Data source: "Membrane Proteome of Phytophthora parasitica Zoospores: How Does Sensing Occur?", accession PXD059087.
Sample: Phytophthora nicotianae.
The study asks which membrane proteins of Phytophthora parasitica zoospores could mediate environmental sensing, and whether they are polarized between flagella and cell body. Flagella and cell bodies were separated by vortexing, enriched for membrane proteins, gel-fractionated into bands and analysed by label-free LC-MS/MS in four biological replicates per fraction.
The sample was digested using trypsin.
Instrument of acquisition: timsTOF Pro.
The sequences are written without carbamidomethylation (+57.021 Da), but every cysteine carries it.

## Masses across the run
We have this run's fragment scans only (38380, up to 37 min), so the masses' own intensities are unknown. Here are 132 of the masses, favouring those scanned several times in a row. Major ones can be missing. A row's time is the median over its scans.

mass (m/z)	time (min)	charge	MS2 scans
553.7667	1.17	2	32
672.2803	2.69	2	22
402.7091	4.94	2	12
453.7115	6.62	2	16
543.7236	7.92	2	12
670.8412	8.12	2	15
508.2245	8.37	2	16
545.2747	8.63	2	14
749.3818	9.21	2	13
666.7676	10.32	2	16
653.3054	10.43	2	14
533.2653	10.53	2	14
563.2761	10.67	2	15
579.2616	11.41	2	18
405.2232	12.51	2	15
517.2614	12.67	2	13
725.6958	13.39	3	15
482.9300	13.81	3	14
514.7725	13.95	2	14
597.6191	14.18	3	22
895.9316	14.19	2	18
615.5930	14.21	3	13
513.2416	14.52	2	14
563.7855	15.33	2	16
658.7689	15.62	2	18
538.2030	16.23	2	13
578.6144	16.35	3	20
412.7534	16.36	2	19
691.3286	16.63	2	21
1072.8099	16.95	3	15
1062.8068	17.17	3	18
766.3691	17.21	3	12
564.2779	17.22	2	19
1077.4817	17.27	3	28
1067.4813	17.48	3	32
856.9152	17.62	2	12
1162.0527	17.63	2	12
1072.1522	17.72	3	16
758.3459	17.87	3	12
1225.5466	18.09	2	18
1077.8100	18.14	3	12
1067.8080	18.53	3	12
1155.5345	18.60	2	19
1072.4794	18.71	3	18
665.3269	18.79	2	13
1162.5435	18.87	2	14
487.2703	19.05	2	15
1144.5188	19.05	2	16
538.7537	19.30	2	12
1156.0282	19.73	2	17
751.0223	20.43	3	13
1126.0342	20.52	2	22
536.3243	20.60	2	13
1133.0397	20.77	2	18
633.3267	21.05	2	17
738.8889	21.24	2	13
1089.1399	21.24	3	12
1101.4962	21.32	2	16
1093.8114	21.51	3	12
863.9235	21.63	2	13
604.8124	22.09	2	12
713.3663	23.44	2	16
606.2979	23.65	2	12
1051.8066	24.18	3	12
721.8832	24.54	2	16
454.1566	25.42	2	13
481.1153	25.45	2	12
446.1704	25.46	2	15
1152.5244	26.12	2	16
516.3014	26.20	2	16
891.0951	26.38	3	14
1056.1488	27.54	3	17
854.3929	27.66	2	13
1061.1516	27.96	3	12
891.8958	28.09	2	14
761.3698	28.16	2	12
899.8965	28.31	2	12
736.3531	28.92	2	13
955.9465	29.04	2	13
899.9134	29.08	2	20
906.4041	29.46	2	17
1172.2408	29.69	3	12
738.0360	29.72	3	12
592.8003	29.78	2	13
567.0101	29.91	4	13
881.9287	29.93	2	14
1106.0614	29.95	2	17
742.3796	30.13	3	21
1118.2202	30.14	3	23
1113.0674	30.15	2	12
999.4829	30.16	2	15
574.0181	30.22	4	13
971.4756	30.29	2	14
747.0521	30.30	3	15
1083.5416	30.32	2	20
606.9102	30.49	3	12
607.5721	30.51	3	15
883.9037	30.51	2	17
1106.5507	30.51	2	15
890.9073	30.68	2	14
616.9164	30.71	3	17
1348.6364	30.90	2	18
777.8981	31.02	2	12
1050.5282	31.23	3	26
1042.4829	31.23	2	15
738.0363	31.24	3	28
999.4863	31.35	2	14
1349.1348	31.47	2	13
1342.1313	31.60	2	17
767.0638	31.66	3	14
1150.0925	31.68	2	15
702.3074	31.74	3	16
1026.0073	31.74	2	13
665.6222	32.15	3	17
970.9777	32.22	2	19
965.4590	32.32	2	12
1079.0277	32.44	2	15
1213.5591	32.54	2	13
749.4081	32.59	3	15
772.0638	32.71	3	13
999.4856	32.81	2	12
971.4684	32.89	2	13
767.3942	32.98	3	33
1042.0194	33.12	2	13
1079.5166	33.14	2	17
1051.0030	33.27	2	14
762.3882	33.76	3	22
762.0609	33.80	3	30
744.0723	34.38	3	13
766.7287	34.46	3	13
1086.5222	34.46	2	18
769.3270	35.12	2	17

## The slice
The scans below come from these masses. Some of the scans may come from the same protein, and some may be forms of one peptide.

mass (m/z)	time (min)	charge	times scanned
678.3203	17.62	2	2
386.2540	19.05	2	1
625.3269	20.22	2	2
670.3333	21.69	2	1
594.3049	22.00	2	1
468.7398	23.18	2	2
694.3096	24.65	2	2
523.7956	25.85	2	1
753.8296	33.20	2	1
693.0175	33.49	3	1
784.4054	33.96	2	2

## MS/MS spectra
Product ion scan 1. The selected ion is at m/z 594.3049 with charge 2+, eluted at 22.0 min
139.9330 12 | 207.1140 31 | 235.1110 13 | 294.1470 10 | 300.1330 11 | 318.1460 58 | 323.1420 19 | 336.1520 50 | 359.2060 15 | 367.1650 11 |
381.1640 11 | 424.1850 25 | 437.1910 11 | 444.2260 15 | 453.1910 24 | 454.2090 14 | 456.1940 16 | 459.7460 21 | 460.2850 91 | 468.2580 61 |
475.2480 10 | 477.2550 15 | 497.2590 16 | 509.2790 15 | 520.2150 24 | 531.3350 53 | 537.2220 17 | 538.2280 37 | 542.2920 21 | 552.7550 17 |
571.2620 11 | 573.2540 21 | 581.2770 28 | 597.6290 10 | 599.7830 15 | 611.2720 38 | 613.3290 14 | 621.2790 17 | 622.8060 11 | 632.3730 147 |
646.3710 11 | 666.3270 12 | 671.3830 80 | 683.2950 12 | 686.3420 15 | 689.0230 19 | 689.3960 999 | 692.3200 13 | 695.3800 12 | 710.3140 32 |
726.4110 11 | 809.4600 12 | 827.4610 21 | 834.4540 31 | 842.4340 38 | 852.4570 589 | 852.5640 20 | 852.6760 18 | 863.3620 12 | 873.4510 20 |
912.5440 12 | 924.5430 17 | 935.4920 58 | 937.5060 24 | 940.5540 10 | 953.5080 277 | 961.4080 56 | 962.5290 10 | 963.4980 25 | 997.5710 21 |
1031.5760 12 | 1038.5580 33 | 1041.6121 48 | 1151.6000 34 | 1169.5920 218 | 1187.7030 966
Assigned peaks: 460.2850 [y4], 531.3350 [y5], 632.3730 [y6], 689.3960 [y7], 852.4570 [y8], 953.5080 [y9], 477.2550 [y9²⁺], 235.1110 [b2], 336.1520 [b3], 671.3830 [y7-H2O], 834.4540 [y8-H2O], 935.4920 [y9-H2O], 468.2580 [y9-H2O²⁺], 318.1460 [b3-H2O], 538.2280 [b5-H2O], 710.3140 [b7-H2O], 207.1140 [a2]
Plausible peptides:
1) SFTYGTALATR, 99%
From: 1,3-beta-glucan synthase (L917_03499, W2LSR4)

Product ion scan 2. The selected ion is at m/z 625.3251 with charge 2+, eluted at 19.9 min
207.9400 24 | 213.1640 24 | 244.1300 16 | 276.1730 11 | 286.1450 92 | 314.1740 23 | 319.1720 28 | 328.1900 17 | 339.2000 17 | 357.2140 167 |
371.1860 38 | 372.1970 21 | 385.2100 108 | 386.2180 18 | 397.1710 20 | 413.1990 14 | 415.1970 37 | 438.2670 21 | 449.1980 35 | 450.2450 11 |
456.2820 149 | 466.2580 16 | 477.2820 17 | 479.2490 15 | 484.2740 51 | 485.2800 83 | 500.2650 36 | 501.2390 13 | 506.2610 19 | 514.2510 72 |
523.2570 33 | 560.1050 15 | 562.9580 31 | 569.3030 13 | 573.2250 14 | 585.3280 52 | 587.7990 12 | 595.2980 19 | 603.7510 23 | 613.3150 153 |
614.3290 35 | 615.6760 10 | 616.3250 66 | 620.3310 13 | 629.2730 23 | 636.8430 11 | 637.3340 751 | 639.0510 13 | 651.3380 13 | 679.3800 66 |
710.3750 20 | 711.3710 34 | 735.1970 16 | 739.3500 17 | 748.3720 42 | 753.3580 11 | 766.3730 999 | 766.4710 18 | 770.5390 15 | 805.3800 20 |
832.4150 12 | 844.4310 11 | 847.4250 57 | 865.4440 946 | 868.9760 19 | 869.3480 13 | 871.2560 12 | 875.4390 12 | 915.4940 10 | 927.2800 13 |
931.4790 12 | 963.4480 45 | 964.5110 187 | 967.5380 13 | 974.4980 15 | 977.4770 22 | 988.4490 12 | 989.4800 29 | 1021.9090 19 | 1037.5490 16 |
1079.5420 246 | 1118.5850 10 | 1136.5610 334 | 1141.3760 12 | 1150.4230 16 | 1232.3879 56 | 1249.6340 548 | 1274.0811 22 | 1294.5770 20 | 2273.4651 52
Assigned peaks: 637.3340 [y5], 319.1720 [y5²⁺], 766.3730 [y6], 865.4440 [y7], 964.5110 [y8], 1079.5420 [y9], 1136.5610 [y10], 286.1450 [b3], 385.2100 [b4], 484.2740 [b5], 613.3150 [b6], 710.3750 [b7], 974.4980 [b9], 523.2570 [y4-NH3], 748.3720 [y6-H2O], 847.4250 [y7-H2O], 466.2580 [b5-H2O], 357.2140 [a4], 456.2820 [a5], 585.3280 [a6], 616.3250 [precursor-H2O²⁺], 314.1740 [internal DVV], 328.1900 [internal VVE]
Plausible peptides:
1) IGDVVEPYTTR, 99%
From: 1,3-beta-glucan synthase (L917_03499, W2LSR4)

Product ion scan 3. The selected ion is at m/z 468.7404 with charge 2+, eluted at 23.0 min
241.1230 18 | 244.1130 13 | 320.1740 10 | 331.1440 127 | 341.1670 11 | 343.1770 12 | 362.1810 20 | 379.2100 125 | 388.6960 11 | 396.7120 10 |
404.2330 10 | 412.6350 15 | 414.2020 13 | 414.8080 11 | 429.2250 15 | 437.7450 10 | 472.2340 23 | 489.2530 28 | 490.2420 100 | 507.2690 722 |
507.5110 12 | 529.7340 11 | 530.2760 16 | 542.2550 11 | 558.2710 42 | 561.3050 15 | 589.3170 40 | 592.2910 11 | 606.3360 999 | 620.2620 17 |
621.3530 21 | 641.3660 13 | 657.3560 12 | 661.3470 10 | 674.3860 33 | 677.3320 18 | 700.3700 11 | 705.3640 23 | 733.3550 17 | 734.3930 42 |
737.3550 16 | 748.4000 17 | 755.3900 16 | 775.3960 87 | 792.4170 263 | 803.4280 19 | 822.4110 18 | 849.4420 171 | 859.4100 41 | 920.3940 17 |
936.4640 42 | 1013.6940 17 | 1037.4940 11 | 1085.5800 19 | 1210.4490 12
Assigned peaks: 379.2100 [y3], 507.2690 [y4], 606.3360 [y5], 792.4170 [y6], 396.7120 [y6²⁺], 849.4420 [y7], 331.1440 [b3], 558.2710 [b5], 362.1810 [y3-NH3], 490.2420 [y4-NH3], 589.3170 [y5-NH3], 775.3960 [y6-NH3], 530.2760 [a5], 343.1770 [internal GWV]
Plausible peptides:
1) SGWVQFGR, 99%
From: 1,3-beta-glucan synthase (L917_03499, W2LSR4)

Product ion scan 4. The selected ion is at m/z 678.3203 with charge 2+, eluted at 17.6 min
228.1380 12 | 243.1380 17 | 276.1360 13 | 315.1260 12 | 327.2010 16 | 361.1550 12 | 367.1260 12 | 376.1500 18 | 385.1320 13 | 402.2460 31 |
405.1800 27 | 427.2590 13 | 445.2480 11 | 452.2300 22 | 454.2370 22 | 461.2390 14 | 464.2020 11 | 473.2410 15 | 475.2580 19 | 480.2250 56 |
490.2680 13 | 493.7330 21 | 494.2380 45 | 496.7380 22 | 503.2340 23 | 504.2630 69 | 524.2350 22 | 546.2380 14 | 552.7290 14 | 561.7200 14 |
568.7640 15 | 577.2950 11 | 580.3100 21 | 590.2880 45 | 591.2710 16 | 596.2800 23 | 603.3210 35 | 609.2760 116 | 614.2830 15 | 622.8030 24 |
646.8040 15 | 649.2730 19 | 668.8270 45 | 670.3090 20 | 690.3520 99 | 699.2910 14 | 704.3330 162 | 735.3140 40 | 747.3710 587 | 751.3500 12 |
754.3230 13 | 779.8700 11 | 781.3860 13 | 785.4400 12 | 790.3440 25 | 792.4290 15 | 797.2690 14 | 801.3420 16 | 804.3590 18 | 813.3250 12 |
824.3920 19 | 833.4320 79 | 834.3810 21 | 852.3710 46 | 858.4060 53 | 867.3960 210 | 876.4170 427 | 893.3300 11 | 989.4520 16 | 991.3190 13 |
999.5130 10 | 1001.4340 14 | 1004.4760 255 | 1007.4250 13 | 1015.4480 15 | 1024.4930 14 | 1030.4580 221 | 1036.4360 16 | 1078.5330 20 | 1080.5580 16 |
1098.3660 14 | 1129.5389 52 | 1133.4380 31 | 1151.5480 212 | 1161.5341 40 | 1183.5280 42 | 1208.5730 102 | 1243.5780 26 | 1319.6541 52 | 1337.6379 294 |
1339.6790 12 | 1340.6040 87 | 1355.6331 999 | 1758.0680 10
Assigned peaks: 603.3210 [y5], 690.3520 [y6], 747.3710 [y7], 876.4170 [y8], 1004.4760 [y9], 1151.5480 [y10], 1208.5730 [y11], 480.2250 [b4], 858.4060 [y8-H2O], 493.7330 [y9-H2O²⁺], 596.2800 [y11-NH3²⁺], 735.3140 [b7-H2O], 834.3810 [b8-H2O], 1036.4360 [b10-NH3], 452.2300 [a4], 1355.6331 [precursor], 405.1800 [internal FQE]
Plausible peptides:
1) FGFQEGSVSNQR, 99%
From: 1,3-beta-glucan synthase (L917_03499, W2LSR4)
Further peaks fit a co-eluting peptide: INVYYNEATGGR, 2+, precursor 678.83. Ions: 327.2010 [b3], 490.2680 [b4], 590.2880 [y6], 704.3330 [y7], 867.3960 [y8], 1030.4580 [y9], 1243.5780 [y11]

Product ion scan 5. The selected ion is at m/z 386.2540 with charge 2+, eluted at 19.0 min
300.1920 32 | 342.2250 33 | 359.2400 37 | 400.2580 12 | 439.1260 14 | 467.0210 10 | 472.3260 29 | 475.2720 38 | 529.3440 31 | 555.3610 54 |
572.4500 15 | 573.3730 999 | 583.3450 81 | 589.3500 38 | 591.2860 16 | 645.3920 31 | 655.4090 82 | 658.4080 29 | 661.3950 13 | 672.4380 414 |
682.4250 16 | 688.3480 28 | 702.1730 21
Assigned peaks: 359.2400 [y3], 472.3260 [y4], 573.3730 [y5], 672.4380 [y6], 300.1920 [b3], 555.3610 [y5-H2O], 655.4090 [y6-NH3]
Plausible peptides:
1) VVTLLAR, 75%
From: 1,3-beta-glucan synthase (L917_03499, W2LSR4), if the peptide is right

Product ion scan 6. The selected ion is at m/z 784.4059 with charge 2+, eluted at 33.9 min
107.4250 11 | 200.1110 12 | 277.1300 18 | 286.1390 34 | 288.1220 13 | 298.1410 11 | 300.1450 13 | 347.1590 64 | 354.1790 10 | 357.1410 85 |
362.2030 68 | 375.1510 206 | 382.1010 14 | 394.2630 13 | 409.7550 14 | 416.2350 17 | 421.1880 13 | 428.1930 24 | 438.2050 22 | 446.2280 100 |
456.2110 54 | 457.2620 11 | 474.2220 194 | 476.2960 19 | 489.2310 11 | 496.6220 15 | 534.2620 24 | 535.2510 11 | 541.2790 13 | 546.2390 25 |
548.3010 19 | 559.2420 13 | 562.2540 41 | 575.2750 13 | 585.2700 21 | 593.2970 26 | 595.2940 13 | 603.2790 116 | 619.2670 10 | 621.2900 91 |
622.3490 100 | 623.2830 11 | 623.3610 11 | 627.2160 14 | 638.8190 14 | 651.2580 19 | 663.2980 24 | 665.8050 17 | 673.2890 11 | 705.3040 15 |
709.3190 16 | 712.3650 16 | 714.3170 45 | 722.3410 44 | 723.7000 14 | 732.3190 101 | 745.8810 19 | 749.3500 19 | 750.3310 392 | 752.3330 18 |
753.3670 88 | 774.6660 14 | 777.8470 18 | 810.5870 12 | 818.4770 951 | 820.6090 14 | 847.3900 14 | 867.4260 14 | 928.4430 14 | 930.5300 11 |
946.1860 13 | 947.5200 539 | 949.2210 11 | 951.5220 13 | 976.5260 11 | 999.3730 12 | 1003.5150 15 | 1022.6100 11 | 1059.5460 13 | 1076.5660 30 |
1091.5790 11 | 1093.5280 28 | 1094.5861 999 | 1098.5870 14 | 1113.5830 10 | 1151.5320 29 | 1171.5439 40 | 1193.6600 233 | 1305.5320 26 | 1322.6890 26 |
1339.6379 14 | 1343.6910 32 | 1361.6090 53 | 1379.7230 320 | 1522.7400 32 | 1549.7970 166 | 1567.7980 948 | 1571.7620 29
Assigned peaks: 362.2030 [y4], 622.3490 [y6], 818.4770 [y8], 947.5200 [y9], 1094.5861 [y10], 1193.6600 [y11], 1322.6890 [y12], 1379.7230 [y13], 375.1510 [b4], 474.2220 [b5], 621.2900 [b6], 750.3310 [b7], 847.3900 [b8], 1093.5280 [b10], 1076.5660 [y10-H2O], 357.1410 [b4-H2O], 456.2110 [b5-H2O], 603.2790 [b6-H2O], 732.3190 [b7-H2O], 928.4430 [b9-H2O], 347.1590 [a4], 446.2280 [a5], 593.2970 [a6], 722.3410 [a7], 1567.7980 [precursor], 286.1390 [internal GEV]
Plausible peptides:
1) STGEVFEPVFLSAGK, 99%
From: 1,3-beta-glucan synthase (L917_03499, W2LSR4)

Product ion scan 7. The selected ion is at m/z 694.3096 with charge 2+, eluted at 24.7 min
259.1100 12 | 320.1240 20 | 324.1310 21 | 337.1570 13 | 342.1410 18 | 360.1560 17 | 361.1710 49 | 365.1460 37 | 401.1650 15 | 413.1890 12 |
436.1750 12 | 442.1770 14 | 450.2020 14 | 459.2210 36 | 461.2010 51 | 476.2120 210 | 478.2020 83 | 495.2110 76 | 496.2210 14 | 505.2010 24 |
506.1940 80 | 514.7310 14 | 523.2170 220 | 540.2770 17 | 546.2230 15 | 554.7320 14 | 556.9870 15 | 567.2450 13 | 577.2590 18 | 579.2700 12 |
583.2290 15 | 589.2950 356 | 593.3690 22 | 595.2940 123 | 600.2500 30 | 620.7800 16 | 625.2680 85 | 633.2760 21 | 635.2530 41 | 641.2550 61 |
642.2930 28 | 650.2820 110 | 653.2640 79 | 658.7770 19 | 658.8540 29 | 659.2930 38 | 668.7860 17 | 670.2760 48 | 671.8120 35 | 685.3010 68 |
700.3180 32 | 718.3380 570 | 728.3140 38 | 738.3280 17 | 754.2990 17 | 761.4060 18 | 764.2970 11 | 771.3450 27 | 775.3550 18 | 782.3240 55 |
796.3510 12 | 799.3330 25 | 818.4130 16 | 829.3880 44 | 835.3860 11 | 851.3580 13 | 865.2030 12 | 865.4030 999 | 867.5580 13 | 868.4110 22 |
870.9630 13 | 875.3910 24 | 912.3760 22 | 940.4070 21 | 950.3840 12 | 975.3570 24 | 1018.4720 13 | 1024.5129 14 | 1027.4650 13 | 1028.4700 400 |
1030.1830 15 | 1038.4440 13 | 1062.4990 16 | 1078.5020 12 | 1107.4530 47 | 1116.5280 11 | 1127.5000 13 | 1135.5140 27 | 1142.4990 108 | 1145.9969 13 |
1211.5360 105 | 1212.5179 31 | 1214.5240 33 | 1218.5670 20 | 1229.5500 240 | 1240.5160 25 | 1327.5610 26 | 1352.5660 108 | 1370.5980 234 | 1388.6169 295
Assigned peaks: 476.2120 [y4], 589.2950 [y5], 718.3380 [y6], 865.4030 [y7], 1028.4700 [y8], 514.7310 [y8²⁺], 1142.4990 [y9], 1229.5500 [y10], 360.1560 [b4], 523.2170 [b5], 670.2760 [b6], 799.3330 [b7], 700.3180 [y6-H2O], 1211.5360 [y10-H2O], 1212.5179 [y10-NH3], 650.2820 [y11-NH3²⁺], 342.1410 [b4-H2O], 505.2010 [b5-H2O], 506.1940 [b5-NH3], 653.2640 [b6-NH3], 642.2930 [a6], 685.3010 [precursor-H2O²⁺], 365.1460 [internal SNY]
Plausible peptides:
1) ASSNYFELDADR, 99%
From: 1,3-beta-glucan synthase (L917_03499, W2LSR4)

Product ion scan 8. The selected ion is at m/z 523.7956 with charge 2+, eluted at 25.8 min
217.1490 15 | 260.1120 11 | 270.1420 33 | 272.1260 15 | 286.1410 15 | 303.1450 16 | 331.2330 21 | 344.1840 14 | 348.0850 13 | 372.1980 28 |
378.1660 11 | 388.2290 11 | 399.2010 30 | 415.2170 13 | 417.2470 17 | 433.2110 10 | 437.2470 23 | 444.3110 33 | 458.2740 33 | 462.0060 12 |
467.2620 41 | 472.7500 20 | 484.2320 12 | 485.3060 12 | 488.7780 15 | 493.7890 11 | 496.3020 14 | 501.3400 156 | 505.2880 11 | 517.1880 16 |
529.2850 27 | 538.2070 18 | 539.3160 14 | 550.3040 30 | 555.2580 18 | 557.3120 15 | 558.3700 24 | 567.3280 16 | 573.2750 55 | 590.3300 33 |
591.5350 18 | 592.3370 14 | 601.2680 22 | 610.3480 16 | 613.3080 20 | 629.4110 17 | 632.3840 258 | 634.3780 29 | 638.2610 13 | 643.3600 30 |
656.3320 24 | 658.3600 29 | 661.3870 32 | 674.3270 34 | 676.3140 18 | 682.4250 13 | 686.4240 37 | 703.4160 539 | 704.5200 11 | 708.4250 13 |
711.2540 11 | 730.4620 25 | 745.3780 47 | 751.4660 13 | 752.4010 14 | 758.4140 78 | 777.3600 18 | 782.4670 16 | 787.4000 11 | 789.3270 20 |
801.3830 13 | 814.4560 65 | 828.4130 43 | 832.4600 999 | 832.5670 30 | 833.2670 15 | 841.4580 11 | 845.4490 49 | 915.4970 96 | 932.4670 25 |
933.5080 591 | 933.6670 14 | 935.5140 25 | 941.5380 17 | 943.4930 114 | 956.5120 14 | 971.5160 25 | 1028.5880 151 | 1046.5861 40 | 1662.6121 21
Assigned peaks: 331.2330 [y3], 444.3110 [y4], 501.3400 [y5], 632.3840 [y6], 703.4160 [y7], 832.4600 [y8], 933.5080 [y9], 467.2620 [y9²⁺], 344.1840 [b3], 415.2170 [b4], 787.4000 [b8], 814.4560 [y8-H2O], 915.4970 [y9-H2O], 1046.5861 [precursor]
Plausible peptides:
1) LTEAMGLAIK, 99%
From: 1,3-beta-glucan synthase (L917_03499, W2LSR4)

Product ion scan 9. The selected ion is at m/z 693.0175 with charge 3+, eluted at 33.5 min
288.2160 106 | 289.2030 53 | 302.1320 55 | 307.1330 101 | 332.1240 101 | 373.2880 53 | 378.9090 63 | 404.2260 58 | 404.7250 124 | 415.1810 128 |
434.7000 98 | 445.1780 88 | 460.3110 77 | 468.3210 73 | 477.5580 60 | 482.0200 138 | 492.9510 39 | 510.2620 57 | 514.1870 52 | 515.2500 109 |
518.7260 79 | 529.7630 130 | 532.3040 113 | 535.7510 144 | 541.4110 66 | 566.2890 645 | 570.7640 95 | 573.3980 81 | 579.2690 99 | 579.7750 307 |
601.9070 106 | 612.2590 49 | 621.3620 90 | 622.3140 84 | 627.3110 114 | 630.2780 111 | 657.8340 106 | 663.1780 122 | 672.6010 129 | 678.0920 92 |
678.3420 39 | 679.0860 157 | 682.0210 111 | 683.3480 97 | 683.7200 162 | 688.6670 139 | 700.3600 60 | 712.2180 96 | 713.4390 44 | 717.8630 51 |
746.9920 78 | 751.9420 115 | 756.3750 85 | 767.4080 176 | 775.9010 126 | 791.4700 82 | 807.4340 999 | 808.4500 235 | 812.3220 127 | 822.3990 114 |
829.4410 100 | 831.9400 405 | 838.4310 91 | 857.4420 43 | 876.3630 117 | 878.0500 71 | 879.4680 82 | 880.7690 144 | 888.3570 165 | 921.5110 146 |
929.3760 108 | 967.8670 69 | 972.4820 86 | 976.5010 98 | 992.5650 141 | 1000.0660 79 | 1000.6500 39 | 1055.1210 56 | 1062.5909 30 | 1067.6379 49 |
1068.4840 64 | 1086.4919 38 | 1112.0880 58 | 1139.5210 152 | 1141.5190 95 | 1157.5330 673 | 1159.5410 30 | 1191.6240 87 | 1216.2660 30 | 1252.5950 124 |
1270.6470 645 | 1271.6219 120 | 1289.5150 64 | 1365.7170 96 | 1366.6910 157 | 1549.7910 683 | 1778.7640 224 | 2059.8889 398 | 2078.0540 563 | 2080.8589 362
Assigned peaks: 566.2890 [y4], 807.4340 [y6], 404.2260 [y6²⁺], 1062.5909 [y9], 1191.6240 [y10], 1549.7910 [y13], 831.9400 [y14²⁺], 415.1810 [b4], 1086.4919 [b10], 1157.5330 [b11], 579.2690 [b11²⁺], 756.3750 [b14²⁺], 879.4680 [y15-H2O²⁺], 510.2620 [b5-H2O], 434.7000 [b8-H2O²⁺], 1068.4840 [b10-H2O], 1139.5210 [b11-H2O], 570.7640 [b11-NH3²⁺], 1252.5950 [b12-H2O], 627.3110 [b12-NH3²⁺], 1366.6910 [b13-NH3], 683.3480 [b13-H2O²⁺]
Plausible peptides:
1) EGDLLDDKEAAILQYDIR, 90%
From: 1,3-beta-glucan synthase (L917_03499, W2LSR4)

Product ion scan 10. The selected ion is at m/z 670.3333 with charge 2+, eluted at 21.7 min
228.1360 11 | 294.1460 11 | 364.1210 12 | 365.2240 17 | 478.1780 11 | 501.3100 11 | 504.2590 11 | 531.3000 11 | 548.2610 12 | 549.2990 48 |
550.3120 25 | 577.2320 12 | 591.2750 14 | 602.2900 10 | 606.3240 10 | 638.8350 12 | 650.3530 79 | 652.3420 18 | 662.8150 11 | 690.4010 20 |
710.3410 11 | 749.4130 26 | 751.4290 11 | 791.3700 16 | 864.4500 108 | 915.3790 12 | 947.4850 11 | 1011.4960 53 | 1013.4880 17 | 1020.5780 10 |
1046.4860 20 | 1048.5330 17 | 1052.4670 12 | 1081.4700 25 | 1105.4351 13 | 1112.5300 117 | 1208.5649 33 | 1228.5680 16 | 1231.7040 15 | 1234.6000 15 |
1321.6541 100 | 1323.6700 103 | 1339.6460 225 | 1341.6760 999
Assigned peaks: 549.2990 [y5], 650.3530 [y6], 749.4130 [y7], 864.4500 [y8], 1011.4960 [y9], 1112.5300 [y10], 228.1360 [b2], 791.3700 [b7], 1046.4860 [b10], 531.3000 [y5-H2O], 947.4850 [y9-CH4SO], 1048.5330 [y10-CH4SO], 548.2610 [y10-NH3²⁺], 1208.5649 [y11-H2O], 364.1210 [internal TM[Oxidation]D]
Plausible peptides:
1) LNTM[Oxidation]DVTPASFK, 99%
From: 1,3-beta-glucan synthase (L917_03499, W2LSR4)

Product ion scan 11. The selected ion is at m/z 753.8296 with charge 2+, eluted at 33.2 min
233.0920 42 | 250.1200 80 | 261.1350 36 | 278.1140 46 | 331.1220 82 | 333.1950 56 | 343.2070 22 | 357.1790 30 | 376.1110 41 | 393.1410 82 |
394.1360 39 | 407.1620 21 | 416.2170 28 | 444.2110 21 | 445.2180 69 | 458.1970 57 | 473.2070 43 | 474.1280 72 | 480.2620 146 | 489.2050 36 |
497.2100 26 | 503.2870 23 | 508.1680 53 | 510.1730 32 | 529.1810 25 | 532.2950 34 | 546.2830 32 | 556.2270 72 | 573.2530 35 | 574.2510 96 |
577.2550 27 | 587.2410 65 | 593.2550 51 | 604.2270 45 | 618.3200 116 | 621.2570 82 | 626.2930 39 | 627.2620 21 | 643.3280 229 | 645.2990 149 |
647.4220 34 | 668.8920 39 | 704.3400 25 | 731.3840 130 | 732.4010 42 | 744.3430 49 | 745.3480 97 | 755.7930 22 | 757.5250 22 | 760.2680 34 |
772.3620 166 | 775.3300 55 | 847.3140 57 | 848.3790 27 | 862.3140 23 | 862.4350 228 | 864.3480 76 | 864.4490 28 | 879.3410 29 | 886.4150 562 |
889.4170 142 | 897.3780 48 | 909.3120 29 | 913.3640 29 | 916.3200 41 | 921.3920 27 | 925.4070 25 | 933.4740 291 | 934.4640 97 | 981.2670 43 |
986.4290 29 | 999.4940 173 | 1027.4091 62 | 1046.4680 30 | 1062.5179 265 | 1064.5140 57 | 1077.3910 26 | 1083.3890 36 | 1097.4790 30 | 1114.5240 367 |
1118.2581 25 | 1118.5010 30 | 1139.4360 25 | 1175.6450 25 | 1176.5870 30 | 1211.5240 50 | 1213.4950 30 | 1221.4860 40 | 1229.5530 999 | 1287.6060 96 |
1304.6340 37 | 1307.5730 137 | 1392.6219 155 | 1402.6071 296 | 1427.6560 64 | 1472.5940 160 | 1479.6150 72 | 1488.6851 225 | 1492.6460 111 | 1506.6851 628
Assigned peaks: 333.1950 [y2], 480.2620 [y3], 643.3280 [y4], 772.3620 [y5], 886.4150 [y6], 999.4940 [y7], 1114.5240 [y8], 1229.5530 [y9], 1392.6219 [y10], 278.1140 [b2], 393.1410 [b3], 508.1680 [b4], 621.2570 [b5], 864.3480 [b7], 1027.4091 [b8], 626.2930 [y4-NH3], 1097.4790 [y8-NH3], 1211.5240 [y9-H2O], 376.1110 [b3-NH3], 604.2270 [b5-NH3], 847.3140 [b7-NH3], 250.1200 [a2], 593.2550 [a5], 357.1790 [internal INE]
Plausible peptides:
1) NYDDINEYFWK, 99%
From: 1,3-beta-glucan synthase (L917_03499, W2LSR4)

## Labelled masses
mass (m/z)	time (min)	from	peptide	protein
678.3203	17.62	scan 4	FGFQEGSVSNQR	1,3-beta-glucan synthase (W2LSR4)
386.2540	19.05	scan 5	VVTLLAR (uncertain)	1,3-beta-glucan synthase (W2LSR4), if the peptide is right
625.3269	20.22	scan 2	IGDVVEPYTTR	1,3-beta-glucan synthase (W2LSR4)
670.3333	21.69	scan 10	LNTM[Oxidation]DVTPASFK	1,3-beta-glucan synthase (W2LSR4)
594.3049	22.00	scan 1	SFTYGTALATR	1,3-beta-glucan synthase (W2LSR4)
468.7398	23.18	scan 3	SGWVQFGR	1,3-beta-glucan synthase (W2LSR4)
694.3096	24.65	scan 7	ASSNYFELDADR	1,3-beta-glucan synthase (W2LSR4)
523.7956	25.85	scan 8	LTEAMGLAIK	1,3-beta-glucan synthase (W2LSR4)
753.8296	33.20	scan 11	NYDDINEYFWK	1,3-beta-glucan synthase (W2LSR4)
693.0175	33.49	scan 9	EGDLLDDKEAAILQYDIR	1,3-beta-glucan synthase (W2LSR4)
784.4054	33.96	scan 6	STGEVFEPVFLSAGK	1,3-beta-glucan synthase (W2LSR4)

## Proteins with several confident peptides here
- Scans 1, 2, 3, 4, 6, 7, 8, 9, 10 and 11: 10 peptides of 1,3-beta-glucan synthase (L917_03499, W2LSR4). These scans cover residues 18-29, 44-55, 76-87, 232-242, 308-326, 370-380 and 625-667 of its 2228 residues. Scan 5 may belong here too.